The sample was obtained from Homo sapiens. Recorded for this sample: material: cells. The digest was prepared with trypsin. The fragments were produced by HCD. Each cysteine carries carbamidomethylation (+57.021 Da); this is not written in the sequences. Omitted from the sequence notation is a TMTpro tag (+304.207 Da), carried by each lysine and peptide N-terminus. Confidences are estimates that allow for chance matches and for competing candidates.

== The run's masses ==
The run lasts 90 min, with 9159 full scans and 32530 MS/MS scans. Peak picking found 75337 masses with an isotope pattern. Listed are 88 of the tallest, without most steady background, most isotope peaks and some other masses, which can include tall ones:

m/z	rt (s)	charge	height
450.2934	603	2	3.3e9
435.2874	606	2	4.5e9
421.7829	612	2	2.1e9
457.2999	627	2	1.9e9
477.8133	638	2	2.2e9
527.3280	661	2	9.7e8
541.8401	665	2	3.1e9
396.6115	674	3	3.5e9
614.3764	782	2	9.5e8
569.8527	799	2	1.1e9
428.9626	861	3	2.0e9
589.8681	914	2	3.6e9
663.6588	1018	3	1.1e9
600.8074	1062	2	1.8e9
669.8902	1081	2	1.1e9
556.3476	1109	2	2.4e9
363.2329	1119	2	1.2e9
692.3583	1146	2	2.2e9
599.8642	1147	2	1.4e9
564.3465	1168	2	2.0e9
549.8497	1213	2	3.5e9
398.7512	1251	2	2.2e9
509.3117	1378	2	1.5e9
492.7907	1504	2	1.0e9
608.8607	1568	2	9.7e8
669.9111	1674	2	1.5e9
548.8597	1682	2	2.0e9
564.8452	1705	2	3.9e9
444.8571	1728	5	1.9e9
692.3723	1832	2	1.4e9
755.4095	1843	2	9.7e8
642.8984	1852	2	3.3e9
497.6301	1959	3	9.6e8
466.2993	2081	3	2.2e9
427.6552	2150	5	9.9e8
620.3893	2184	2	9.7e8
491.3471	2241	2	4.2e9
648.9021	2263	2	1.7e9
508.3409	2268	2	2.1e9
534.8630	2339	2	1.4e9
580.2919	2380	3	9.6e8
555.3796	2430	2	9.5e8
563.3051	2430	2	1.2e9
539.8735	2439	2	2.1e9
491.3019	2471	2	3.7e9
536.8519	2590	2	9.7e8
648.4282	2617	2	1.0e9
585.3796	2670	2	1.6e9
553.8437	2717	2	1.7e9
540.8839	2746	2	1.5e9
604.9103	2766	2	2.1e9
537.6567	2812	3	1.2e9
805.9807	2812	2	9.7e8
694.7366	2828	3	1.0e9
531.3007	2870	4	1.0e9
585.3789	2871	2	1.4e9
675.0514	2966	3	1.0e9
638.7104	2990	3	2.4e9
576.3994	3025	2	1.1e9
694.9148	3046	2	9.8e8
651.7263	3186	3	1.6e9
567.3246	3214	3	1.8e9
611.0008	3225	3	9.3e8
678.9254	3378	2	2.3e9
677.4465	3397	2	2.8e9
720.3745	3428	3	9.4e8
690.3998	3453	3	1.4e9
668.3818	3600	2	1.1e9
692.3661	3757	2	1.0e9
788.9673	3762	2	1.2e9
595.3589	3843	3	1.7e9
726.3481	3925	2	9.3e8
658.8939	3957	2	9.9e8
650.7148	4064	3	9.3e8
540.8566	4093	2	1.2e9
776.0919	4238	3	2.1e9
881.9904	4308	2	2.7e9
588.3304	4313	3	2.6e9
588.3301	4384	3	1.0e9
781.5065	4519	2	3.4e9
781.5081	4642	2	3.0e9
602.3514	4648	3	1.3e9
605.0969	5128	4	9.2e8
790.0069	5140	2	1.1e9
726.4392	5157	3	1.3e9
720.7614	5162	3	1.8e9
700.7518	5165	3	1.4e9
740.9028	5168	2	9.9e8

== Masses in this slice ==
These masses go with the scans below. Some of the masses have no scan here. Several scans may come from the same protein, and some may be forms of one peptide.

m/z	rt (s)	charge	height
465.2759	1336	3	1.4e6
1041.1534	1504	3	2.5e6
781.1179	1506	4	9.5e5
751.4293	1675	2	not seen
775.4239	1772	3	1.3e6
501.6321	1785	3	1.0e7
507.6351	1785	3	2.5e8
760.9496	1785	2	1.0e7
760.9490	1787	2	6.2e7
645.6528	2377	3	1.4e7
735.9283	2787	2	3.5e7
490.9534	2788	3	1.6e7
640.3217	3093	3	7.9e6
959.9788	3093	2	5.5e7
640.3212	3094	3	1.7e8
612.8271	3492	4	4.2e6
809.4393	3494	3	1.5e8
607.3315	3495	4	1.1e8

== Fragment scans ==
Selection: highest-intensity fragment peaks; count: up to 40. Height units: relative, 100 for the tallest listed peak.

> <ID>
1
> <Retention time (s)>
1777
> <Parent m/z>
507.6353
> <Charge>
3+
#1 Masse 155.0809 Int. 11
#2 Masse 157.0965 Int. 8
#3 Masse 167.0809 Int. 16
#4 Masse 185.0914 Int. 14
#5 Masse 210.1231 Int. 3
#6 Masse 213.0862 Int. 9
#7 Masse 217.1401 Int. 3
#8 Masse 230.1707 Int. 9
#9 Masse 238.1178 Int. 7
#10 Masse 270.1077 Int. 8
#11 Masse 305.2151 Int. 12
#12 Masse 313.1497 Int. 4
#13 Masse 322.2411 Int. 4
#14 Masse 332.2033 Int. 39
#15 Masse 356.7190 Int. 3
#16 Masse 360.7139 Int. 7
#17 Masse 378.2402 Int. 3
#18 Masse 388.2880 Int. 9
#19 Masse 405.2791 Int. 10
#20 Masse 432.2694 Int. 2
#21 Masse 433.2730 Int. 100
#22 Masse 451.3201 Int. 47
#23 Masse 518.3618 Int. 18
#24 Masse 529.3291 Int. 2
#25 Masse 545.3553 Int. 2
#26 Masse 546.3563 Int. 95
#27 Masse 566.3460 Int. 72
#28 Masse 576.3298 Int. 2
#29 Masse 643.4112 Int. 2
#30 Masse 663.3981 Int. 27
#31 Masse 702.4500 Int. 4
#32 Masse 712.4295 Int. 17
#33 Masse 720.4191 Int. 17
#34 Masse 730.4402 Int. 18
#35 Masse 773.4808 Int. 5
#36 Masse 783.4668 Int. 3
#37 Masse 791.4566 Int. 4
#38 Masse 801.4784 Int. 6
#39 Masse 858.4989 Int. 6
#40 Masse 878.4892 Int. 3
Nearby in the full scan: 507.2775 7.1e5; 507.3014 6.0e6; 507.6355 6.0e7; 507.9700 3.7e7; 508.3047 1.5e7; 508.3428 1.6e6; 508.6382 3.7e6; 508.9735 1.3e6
Annotation:
451.3201  y1
566.3460  y2
663.3981  y3
332.2033  y3++
720.4191  y4
360.7139  y4++
791.4566  y5
878.4892  y6
433.2730  b1
546.3563  b2
643.4112  b3
730.4402  b4
801.4784  b5
858.4989  b6
529.3291  b2-NH3
712.4295  b4-H2O
783.4668  b5-H2O
405.2791  a1
518.3618  a2
702.4500  a4
773.4808  a5
155.0809  int(GP)
157.0965  int(PS-CO)
167.0809  int(PS-H2O)
185.0914  int(PS)
213.0862  int(PD)
270.1077  int(GPD)
313.1497  int(PSAG)
305.2151  intact tag
Peptide: QLPSAGPDK
How sure: 99%
Protein: Alpha-endosulfine (ENSA, O43768)

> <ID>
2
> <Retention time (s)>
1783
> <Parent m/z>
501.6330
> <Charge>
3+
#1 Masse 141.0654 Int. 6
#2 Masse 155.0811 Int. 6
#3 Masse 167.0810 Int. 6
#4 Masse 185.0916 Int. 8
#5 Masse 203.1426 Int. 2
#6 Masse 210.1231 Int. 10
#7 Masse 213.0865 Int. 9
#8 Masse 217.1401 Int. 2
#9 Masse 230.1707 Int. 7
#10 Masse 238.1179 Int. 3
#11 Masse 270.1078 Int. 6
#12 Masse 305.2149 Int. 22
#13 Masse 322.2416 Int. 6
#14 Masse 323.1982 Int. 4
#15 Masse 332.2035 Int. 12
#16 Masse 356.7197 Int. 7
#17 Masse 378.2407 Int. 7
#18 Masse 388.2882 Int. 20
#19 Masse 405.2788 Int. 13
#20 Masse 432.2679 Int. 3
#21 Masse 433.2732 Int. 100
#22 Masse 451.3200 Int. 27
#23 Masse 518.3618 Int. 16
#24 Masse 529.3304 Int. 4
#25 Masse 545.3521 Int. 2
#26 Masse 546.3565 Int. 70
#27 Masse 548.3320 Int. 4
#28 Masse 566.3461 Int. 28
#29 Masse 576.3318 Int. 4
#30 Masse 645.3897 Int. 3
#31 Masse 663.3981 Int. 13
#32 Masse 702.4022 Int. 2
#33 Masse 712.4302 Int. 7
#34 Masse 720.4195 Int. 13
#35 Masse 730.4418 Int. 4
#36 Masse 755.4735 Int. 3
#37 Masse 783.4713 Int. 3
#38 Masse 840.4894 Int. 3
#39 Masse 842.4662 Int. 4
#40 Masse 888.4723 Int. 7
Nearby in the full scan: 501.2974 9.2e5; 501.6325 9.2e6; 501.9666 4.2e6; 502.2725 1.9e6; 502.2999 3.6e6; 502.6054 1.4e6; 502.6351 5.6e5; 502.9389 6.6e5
Against scan 1, this peptide measures about 18.01 Da lighter. Shared peaks include scan 1's b1, b2, y1, y2, y3, y3++ and y4. Shifted by that mass: that scan's b4 to 712.4302, b5 to 783.4713, b6 to 840.4894.
Annotation:
451.3200  y1
566.3461  y2
663.3981  y3
332.2035  y3++
720.4195  y4
433.2732  b1
546.3565  b2
712.4302  b4
783.4713  b5
840.4894  b6
548.3320  y2-H2O
645.3897  y3-H2O
323.1982  y3-H2O++
842.4662  y6-H2O
529.3304  b2-NH3
405.2788  a1
518.3618  a2
755.4735  a5
141.0654  int(S[Dehydrated]A)
155.0811  int(GP)
167.0810  int(PS[Dehydrated])
185.0916  int(PD-CO)
213.0865  int(PD)
238.1179  int(PS[Dehydrated]A)
270.1078  int(GPD)
305.2149  intact tag
Peptide: QLPS[Dehydrated]AGPDK
How sure: 85%
Alternatives: none of these (15%)
Protein: Alpha-endosulfine (ENSA, O43768)

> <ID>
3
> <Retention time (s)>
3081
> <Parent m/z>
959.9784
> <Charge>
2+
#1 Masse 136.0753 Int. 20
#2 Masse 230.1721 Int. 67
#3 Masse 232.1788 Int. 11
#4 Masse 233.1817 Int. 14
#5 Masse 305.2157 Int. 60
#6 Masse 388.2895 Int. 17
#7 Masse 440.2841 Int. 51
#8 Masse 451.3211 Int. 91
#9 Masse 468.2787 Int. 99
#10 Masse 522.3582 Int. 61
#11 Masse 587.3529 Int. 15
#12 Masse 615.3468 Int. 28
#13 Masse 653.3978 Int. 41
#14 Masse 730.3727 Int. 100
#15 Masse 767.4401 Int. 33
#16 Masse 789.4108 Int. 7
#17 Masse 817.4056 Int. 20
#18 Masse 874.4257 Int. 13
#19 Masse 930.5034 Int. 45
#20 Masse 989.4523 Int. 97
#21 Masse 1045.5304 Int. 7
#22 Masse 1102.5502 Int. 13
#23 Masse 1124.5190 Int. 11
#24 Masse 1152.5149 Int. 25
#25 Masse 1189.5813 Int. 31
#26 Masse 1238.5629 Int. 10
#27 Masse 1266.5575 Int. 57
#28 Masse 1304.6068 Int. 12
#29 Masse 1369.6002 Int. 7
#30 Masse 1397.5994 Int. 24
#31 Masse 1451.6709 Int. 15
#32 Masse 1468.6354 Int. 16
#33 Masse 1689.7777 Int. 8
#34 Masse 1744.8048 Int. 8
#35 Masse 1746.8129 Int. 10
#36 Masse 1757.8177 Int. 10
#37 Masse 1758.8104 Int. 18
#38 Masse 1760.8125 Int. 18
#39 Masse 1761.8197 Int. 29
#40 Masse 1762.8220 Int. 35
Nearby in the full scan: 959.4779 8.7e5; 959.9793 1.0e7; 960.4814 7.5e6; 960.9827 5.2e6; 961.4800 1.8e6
Annotation:
451.3211  y1
522.3582  y2
653.3978  y3
767.4401  y4
930.5034  y5
1045.5304  y6
1102.5502  y7
1189.5813  y8
1304.6068  y9
1451.6709  y10
468.2787  b1
615.3468  b2
730.3727  b3
817.4056  b4
874.4257  b5
989.4523  b6
1152.5149  b7
1266.5575  b8
1397.5994  b9
1468.6354  b10
440.2841  a1
587.3529  a2
789.4108  a4
1124.5190  a7
1238.5629  a8
1369.6002  a9
136.0753  imm. Y
305.2157  intact tag
Peptide: YFDSGDYNMAK
How sure: 99%
Protein: Alpha-endosulfine (ENSA, O43768) (or a close relative)

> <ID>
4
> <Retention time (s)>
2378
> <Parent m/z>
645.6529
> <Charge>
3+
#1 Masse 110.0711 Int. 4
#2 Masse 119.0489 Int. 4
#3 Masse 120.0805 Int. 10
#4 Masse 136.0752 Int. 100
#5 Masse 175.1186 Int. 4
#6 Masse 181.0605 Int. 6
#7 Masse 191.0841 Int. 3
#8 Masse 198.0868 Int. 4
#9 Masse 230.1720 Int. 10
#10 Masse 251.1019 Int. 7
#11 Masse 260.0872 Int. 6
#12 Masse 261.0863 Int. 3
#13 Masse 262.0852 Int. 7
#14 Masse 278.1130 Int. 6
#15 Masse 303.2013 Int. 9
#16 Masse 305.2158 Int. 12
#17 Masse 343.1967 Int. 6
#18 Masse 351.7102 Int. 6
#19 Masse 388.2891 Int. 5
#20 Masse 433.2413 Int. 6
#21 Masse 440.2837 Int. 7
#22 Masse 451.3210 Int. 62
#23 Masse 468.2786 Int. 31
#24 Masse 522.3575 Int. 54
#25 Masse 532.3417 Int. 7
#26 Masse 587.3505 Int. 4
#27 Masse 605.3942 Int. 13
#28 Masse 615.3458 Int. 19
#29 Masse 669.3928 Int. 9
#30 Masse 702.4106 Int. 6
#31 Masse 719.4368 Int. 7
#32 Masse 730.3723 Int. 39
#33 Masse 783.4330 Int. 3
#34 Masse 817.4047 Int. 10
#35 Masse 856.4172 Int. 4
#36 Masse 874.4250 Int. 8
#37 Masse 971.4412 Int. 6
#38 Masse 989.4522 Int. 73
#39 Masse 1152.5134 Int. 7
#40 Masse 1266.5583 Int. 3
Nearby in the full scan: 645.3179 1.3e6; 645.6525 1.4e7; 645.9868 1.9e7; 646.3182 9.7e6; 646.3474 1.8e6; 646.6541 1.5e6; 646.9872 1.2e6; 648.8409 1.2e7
Against scan 3, this peptide measures about 15.99 Da heavier. Recurring here: that scan's b3, b4, b5, b6, b7, b8, y1 and y2. Moved by the same mass: that scan's y3 to 669.3928, y4 to 783.4330.
Annotation:
451.3210  y1
522.3575  y2
669.3928  y3
783.4330  y4
468.2786  b1
615.3458  b2
730.3723  b3
817.4047  b4
874.4250  b5
989.4522  b6
1152.5134  b7
1266.5583  b8
605.3942  y3-CH4SO
719.4368  y4-CH4SO
856.4172  b5-H2O
971.4412  b6-H2O
440.2837  a1
587.3505  a2
260.0872  int(DSG)
262.0852  int(NM[Oxidation])
278.1130  int(YN)
120.0805  imm. F
136.0752  imm. Y
305.2158  intact tag
Peptide: YFDSGDYNM[Oxidation]AK
How sure: 99%
Protein: Alpha-endosulfine (ENSA, O43768) (or a close relative)

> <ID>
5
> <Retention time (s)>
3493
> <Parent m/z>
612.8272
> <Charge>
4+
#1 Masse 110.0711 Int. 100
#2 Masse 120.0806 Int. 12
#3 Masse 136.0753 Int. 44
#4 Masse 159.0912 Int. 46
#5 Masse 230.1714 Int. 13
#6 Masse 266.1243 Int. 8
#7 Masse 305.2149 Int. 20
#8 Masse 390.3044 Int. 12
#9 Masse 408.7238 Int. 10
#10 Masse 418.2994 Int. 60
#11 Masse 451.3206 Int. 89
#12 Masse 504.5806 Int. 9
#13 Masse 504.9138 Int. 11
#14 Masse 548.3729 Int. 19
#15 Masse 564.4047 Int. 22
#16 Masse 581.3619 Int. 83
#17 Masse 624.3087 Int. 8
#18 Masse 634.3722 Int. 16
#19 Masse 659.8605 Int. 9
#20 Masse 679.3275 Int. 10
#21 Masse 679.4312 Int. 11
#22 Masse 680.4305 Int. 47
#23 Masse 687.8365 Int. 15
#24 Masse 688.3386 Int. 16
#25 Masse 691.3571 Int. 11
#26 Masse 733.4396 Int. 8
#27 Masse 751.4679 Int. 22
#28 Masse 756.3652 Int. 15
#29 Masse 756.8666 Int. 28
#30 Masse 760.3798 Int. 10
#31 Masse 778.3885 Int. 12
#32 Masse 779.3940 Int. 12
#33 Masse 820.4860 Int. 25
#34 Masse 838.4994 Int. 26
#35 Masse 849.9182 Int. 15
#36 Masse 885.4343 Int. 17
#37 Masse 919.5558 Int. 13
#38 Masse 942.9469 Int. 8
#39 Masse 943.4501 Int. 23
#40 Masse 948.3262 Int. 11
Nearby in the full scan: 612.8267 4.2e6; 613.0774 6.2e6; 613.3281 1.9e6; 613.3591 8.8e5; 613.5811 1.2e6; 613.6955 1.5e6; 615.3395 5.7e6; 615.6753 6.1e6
Annotation:
451.3206  y1
564.4047  y2
679.4312  y3
408.7238  y4++
687.8365  y9++
756.3652  y10++
504.5806  y10+++
418.2994  b1
581.3619  b2
680.4305  b3
751.4679  b4
838.4994  b5
885.4343  b13++
942.9469  b14++
679.3275  y9-NH3++
820.4860  b5-H2O
919.5558  b6-H2O
390.3044  a1
266.1243  int(HQ)
110.0711  imm. H
136.0753  imm. Y
305.2149  intact tag
504.9138  y10+++ 13C
688.3386  y9++ 13C
Peptide: IYVASVHQDLSDDDIK with a sodium ion in place of a proton (+21.982 Da) (unlocalised)
How sure: 90%
Protein: Poly(U)-binding-splicing factor PUF60 (PUF60, Q9UHX1)

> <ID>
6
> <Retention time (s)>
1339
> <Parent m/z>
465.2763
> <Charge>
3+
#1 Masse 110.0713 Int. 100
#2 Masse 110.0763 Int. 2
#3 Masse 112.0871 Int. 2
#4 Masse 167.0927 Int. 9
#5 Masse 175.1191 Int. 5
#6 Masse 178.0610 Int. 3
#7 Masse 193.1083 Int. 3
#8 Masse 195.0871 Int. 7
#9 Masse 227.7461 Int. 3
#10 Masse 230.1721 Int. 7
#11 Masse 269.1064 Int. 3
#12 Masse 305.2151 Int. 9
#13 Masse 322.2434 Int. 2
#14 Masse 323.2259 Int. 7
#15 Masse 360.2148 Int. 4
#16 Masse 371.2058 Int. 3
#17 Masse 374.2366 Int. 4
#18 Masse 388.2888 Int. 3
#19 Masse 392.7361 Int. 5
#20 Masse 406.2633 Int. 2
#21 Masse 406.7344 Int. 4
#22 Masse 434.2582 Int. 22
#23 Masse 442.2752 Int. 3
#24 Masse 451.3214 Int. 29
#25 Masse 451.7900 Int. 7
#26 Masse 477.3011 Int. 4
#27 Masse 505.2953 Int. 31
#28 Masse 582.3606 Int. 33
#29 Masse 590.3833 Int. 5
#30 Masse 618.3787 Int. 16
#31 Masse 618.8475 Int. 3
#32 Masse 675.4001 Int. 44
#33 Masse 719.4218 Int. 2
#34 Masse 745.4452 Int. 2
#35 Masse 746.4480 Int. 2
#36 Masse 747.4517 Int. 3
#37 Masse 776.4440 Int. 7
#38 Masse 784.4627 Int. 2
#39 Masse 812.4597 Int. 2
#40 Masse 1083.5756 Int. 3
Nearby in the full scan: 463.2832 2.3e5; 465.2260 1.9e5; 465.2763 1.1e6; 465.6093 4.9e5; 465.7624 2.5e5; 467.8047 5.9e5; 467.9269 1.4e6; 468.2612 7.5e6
Annotation:
451.3214  y1
582.3606  y2
719.4218  y3
360.2148  y3++
776.4440  y4
434.2582  b1
505.2953  b2
618.3787  b3
675.4001  b4
812.4597  b5
406.7344  b5++
406.2633  a1
477.3011  a2
590.3833  a3
784.4627  a5
167.0927  int(GH-CO)
195.0871  int(GH)
269.1064  int(HM)
110.0713  imm. H
305.2151  intact tag
Peptide: EAIGHMK
How sure: 99%
Protein: tRNA pseudouridine synthase Pus10 (PUS10, Q3MIT2)

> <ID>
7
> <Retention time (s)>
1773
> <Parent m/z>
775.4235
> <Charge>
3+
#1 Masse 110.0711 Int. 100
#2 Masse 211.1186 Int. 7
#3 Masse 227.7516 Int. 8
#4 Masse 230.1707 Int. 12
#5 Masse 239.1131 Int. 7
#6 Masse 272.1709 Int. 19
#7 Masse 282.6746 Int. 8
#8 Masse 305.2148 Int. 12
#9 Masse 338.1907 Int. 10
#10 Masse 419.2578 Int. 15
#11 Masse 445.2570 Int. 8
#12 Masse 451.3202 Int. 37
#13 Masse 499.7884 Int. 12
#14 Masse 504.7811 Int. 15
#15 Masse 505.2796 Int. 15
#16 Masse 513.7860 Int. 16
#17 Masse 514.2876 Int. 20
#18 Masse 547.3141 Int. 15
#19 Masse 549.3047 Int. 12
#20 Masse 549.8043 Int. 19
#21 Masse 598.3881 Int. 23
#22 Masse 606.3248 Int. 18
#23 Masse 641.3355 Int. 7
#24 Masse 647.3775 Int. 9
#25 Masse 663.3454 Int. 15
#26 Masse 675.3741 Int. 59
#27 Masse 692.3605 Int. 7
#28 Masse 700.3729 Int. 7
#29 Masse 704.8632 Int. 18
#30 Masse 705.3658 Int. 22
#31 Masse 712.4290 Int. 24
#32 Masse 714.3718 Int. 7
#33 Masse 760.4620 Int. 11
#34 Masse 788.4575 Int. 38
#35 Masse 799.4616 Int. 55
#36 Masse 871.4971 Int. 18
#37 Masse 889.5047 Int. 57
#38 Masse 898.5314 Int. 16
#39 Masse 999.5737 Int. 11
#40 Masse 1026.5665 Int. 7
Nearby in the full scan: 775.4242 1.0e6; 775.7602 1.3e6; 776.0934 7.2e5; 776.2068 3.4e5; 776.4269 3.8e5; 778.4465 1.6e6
Annotation:
451.3202  y1
598.3881  y2
712.4290  y3
799.4616  y4
898.5314  y5
999.5737  y6
419.2578  b1
547.3141  b2
675.3741  b3
788.4575  b4
889.5047  b5
1026.5665  b6
513.7860  b6++
549.3047  b7++
606.3248  b8++
663.3454  b9++
641.3355  y9-NH3++
871.4971  b5-H2O
504.7811  b6-H2O++
704.8632  b10-H2O++
647.3775  a3
760.4620  a4
211.1186  int(TH-CO)
239.1131  int(TH)
110.0711  imm. H
305.2148  intact tag
505.2796  b6-H2O++ 13C
514.2876  b6++ 13C
705.3658  b10-H2O++ 13C
Peptide: NQQITHANNTVSNFK
How sure: 99%
Protein: Heat shock protein 105 kDa (HSPH1, Q92598)

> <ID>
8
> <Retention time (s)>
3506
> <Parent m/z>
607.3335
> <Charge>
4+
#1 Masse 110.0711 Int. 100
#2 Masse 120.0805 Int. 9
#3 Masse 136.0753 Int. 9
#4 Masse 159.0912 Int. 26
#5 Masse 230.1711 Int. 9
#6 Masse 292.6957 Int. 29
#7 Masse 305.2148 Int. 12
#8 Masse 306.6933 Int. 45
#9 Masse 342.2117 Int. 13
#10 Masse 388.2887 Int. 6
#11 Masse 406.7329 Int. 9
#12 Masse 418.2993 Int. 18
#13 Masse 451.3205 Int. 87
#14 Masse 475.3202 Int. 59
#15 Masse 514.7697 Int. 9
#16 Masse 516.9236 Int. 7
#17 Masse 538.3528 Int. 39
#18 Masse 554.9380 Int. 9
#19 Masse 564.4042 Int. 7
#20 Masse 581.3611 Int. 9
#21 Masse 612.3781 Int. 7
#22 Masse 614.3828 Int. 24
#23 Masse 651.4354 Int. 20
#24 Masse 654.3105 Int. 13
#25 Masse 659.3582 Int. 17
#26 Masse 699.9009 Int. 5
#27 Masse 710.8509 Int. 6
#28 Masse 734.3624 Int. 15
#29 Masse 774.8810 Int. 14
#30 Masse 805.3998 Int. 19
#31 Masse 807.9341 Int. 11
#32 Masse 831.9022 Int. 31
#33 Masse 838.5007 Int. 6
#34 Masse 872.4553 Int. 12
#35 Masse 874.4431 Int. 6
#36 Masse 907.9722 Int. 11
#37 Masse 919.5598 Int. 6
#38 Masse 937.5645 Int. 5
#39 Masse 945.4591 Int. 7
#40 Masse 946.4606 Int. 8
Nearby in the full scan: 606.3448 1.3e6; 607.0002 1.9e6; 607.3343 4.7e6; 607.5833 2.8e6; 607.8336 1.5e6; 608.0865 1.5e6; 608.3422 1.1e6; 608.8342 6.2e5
Against scan 5, the neutral mass is about 21.97 Da lighter. The peaks in common include that scan's b1, b2, b5, y1 and y2. Shifted by that mass, divided by the ion's charge: scan 5's b13++ to 874.4431.
Annotation:
451.3205  y1
564.4042  y2
418.2993  b1
581.3611  b2
838.5007  b5
937.5645  b6
659.3582  b9++
874.4431  b13++
919.5598  b6-H2O
807.9341  b12-H2O++
110.0711  imm. H
136.0753  imm. Y
305.2148  intact tag
Peptide: IYVASVHQDLSDDDIK
How sure: 99%
Protein: Poly(U)-binding-splicing factor PUF60 (PUF60, Q9UHX1)

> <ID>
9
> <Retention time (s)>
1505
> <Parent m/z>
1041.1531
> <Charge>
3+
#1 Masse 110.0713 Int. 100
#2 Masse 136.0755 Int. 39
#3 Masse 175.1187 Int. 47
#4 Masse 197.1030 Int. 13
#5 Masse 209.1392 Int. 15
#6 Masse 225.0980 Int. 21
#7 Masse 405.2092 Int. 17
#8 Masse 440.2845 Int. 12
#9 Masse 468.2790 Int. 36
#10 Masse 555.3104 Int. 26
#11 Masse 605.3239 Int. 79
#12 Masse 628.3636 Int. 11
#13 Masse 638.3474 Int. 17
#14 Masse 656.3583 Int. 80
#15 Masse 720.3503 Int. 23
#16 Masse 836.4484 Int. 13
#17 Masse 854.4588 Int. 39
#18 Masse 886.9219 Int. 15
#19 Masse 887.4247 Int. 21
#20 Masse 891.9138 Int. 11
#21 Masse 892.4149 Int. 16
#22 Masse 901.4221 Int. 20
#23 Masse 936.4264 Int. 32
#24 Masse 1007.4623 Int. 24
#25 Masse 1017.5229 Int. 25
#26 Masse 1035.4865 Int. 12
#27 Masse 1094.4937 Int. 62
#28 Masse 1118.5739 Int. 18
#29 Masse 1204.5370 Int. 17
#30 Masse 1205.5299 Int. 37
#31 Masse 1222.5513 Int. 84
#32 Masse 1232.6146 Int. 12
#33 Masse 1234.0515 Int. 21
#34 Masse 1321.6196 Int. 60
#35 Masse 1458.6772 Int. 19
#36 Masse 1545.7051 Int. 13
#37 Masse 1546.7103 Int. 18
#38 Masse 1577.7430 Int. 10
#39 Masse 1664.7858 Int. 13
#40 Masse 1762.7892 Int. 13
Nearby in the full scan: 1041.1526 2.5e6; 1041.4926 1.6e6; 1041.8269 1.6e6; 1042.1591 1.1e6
Annotation:
175.1187  y1
405.2092  y3
605.3239  y5
720.3503  y6
936.4264  y8
1007.4623  y9
1094.4937  y10
1222.5513  y11
1321.6196  y12
1458.6772  y13
1545.7051  y14
468.2790  b1
555.3104  b2
656.3583  b3
854.4588  b5
1017.5229  b6
1118.5739  b7
1232.6146  b9
1204.5370  y11-H2O
1205.5299  y11-NH3
638.3474  b3-H2O
836.4484  b5-H2O
891.9138  b14-H2O++
892.4149  b14-NH3++
440.2845  a1
628.3636  a3
1035.4865  parent-NH3+++
197.1030  int(SH-CO)
225.0980  int(SH)
110.0713  imm. H
136.0755  imm. Y
1546.7103  y14 13C
Peptide: YSTPTYTGGQSESHVQSASEDTVTER
How sure: 99%
Protein: tRNA (guanine(27)-N(2))-dimethyltransferase (TRMT1L, Q7Z2T5)

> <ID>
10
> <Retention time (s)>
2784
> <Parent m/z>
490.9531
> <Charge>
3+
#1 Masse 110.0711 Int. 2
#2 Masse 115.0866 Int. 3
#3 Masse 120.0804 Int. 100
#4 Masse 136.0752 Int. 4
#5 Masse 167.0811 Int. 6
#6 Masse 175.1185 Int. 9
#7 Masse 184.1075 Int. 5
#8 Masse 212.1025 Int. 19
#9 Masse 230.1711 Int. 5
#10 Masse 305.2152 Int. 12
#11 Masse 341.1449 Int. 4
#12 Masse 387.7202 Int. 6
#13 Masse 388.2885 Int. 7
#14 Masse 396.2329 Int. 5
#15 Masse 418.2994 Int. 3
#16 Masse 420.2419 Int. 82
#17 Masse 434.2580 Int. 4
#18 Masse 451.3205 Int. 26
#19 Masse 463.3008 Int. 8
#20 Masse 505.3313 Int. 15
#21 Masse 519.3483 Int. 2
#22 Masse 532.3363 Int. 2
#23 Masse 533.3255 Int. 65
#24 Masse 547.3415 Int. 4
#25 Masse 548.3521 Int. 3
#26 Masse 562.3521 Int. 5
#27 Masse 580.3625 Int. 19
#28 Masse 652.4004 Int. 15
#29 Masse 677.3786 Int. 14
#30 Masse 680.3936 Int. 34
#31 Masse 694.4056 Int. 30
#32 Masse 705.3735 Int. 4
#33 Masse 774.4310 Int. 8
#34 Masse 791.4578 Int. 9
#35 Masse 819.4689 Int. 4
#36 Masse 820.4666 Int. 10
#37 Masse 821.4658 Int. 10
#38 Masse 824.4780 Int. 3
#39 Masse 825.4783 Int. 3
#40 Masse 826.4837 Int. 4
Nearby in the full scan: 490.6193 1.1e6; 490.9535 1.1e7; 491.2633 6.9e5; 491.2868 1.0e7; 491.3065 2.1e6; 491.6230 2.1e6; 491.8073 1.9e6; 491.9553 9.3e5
Annotation:
451.3205  y1
580.3625  y2
694.4056  y3
791.4578  y4
396.2329  y4++
420.2419  b1
533.3255  b2
680.3936  b3
562.3521  y2-H2O
677.3786  y3-NH3
774.4310  y4-NH3
387.7202  y4-NH3++
505.3313  a2
652.4004  a3
184.1075  int(PN-CO)
212.1025  int(PN)
341.1449  int(PNE)
120.0804  imm. F
305.2152  intact tag
Peptide: DIFPNEK
How sure: 99%
Protein: DNA excision repair protein ERCC-6-like (ERCC6L, Q2NKX8)

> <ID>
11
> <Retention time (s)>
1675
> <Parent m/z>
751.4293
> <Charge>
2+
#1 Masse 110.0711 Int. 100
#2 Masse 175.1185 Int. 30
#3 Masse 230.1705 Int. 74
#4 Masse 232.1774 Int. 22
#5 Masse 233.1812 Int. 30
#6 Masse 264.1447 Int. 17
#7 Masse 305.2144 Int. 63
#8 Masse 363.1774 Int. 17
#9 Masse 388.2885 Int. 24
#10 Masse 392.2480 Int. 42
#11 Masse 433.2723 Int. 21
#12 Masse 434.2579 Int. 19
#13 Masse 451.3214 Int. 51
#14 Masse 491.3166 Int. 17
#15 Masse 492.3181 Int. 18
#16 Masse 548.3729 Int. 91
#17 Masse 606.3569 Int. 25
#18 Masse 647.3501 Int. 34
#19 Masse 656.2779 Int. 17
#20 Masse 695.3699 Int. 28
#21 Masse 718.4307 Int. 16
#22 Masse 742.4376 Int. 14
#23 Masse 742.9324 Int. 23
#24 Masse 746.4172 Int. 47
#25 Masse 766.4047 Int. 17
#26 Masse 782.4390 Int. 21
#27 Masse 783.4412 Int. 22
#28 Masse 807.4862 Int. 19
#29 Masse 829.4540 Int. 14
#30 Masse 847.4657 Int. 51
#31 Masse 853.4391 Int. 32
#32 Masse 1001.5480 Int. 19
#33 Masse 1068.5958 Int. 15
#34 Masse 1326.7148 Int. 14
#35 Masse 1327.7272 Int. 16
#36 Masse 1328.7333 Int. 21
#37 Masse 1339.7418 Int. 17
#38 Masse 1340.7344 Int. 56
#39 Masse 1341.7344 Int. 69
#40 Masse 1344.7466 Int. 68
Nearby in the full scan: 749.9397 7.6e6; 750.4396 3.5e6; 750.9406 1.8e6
Annotation:
451.3214  y1
548.3729  y2
807.4862  y5
433.2723  b1
695.3699  b3
766.4047  b4
853.4391  b5
305.2144  intact tag
Peptide: QFDASTPK
How sure: 99%
Protein: DNA excision repair protein ERCC-6-like (ERCC6L, Q2NKX8)

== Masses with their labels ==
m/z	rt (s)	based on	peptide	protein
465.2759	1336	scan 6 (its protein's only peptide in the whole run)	EAIGHMK	PUS10 (rests on one peptide)
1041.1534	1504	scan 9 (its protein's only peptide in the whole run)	YSTPTYTGGQSESHVQSASEDTVTER	TRMT1L (rests on one peptide)
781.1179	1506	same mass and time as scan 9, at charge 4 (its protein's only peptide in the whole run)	YSTPTYTGGQSESHVQSASEDTVTER	TRMT1L (rests on one peptide)
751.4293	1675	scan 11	QFDASTPK	ERCC6L
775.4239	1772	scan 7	NQQITHANNTVSNFK	HSPH1
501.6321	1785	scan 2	QLPS[Dehydrated]AGPDK	ENSA
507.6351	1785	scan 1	QLPSAGPDK	ENSA
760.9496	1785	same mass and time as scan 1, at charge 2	QLPSAGPDK	ENSA
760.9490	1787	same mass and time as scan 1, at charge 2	QLPSAGPDK	ENSA
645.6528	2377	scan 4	YFDSGDYNM[Oxidation]AK	ENSA (or a close relative)
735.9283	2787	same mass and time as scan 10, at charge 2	DIFPNEK	ERCC6L
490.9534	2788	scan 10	DIFPNEK	ERCC6L
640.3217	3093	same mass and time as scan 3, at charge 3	YFDSGDYNMAK	ENSA (or a close relative)
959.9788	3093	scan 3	YFDSGDYNMAK	ENSA (or a close relative)
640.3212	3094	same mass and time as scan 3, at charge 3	YFDSGDYNMAK	ENSA (or a close relative)
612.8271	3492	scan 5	IYVASVHQDLSDDDIK plus a sodium ion in place of a proton (+21.982 Da), site not determined	PUF60
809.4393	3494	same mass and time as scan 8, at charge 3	IYVASVHQDLSDDDIK	PUF60
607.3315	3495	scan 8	IYVASVHQDLSDDDIK	PUF60

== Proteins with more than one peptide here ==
- Scans 1, 2, 3 and 4: 2 peptides of Alpha-endosulfine (ENSA, O43768). These scans cover residues 64-74 and 81-89 of its 121 residues. 1 of the peptides could also come from a close relative.
- Scans 10 and 11: 2 peptides of DNA excision repair protein ERCC-6-like (ERCC6L, Q2NKX8). These scans cover residues 49-55 and 1058-1065 of its 1250 residues.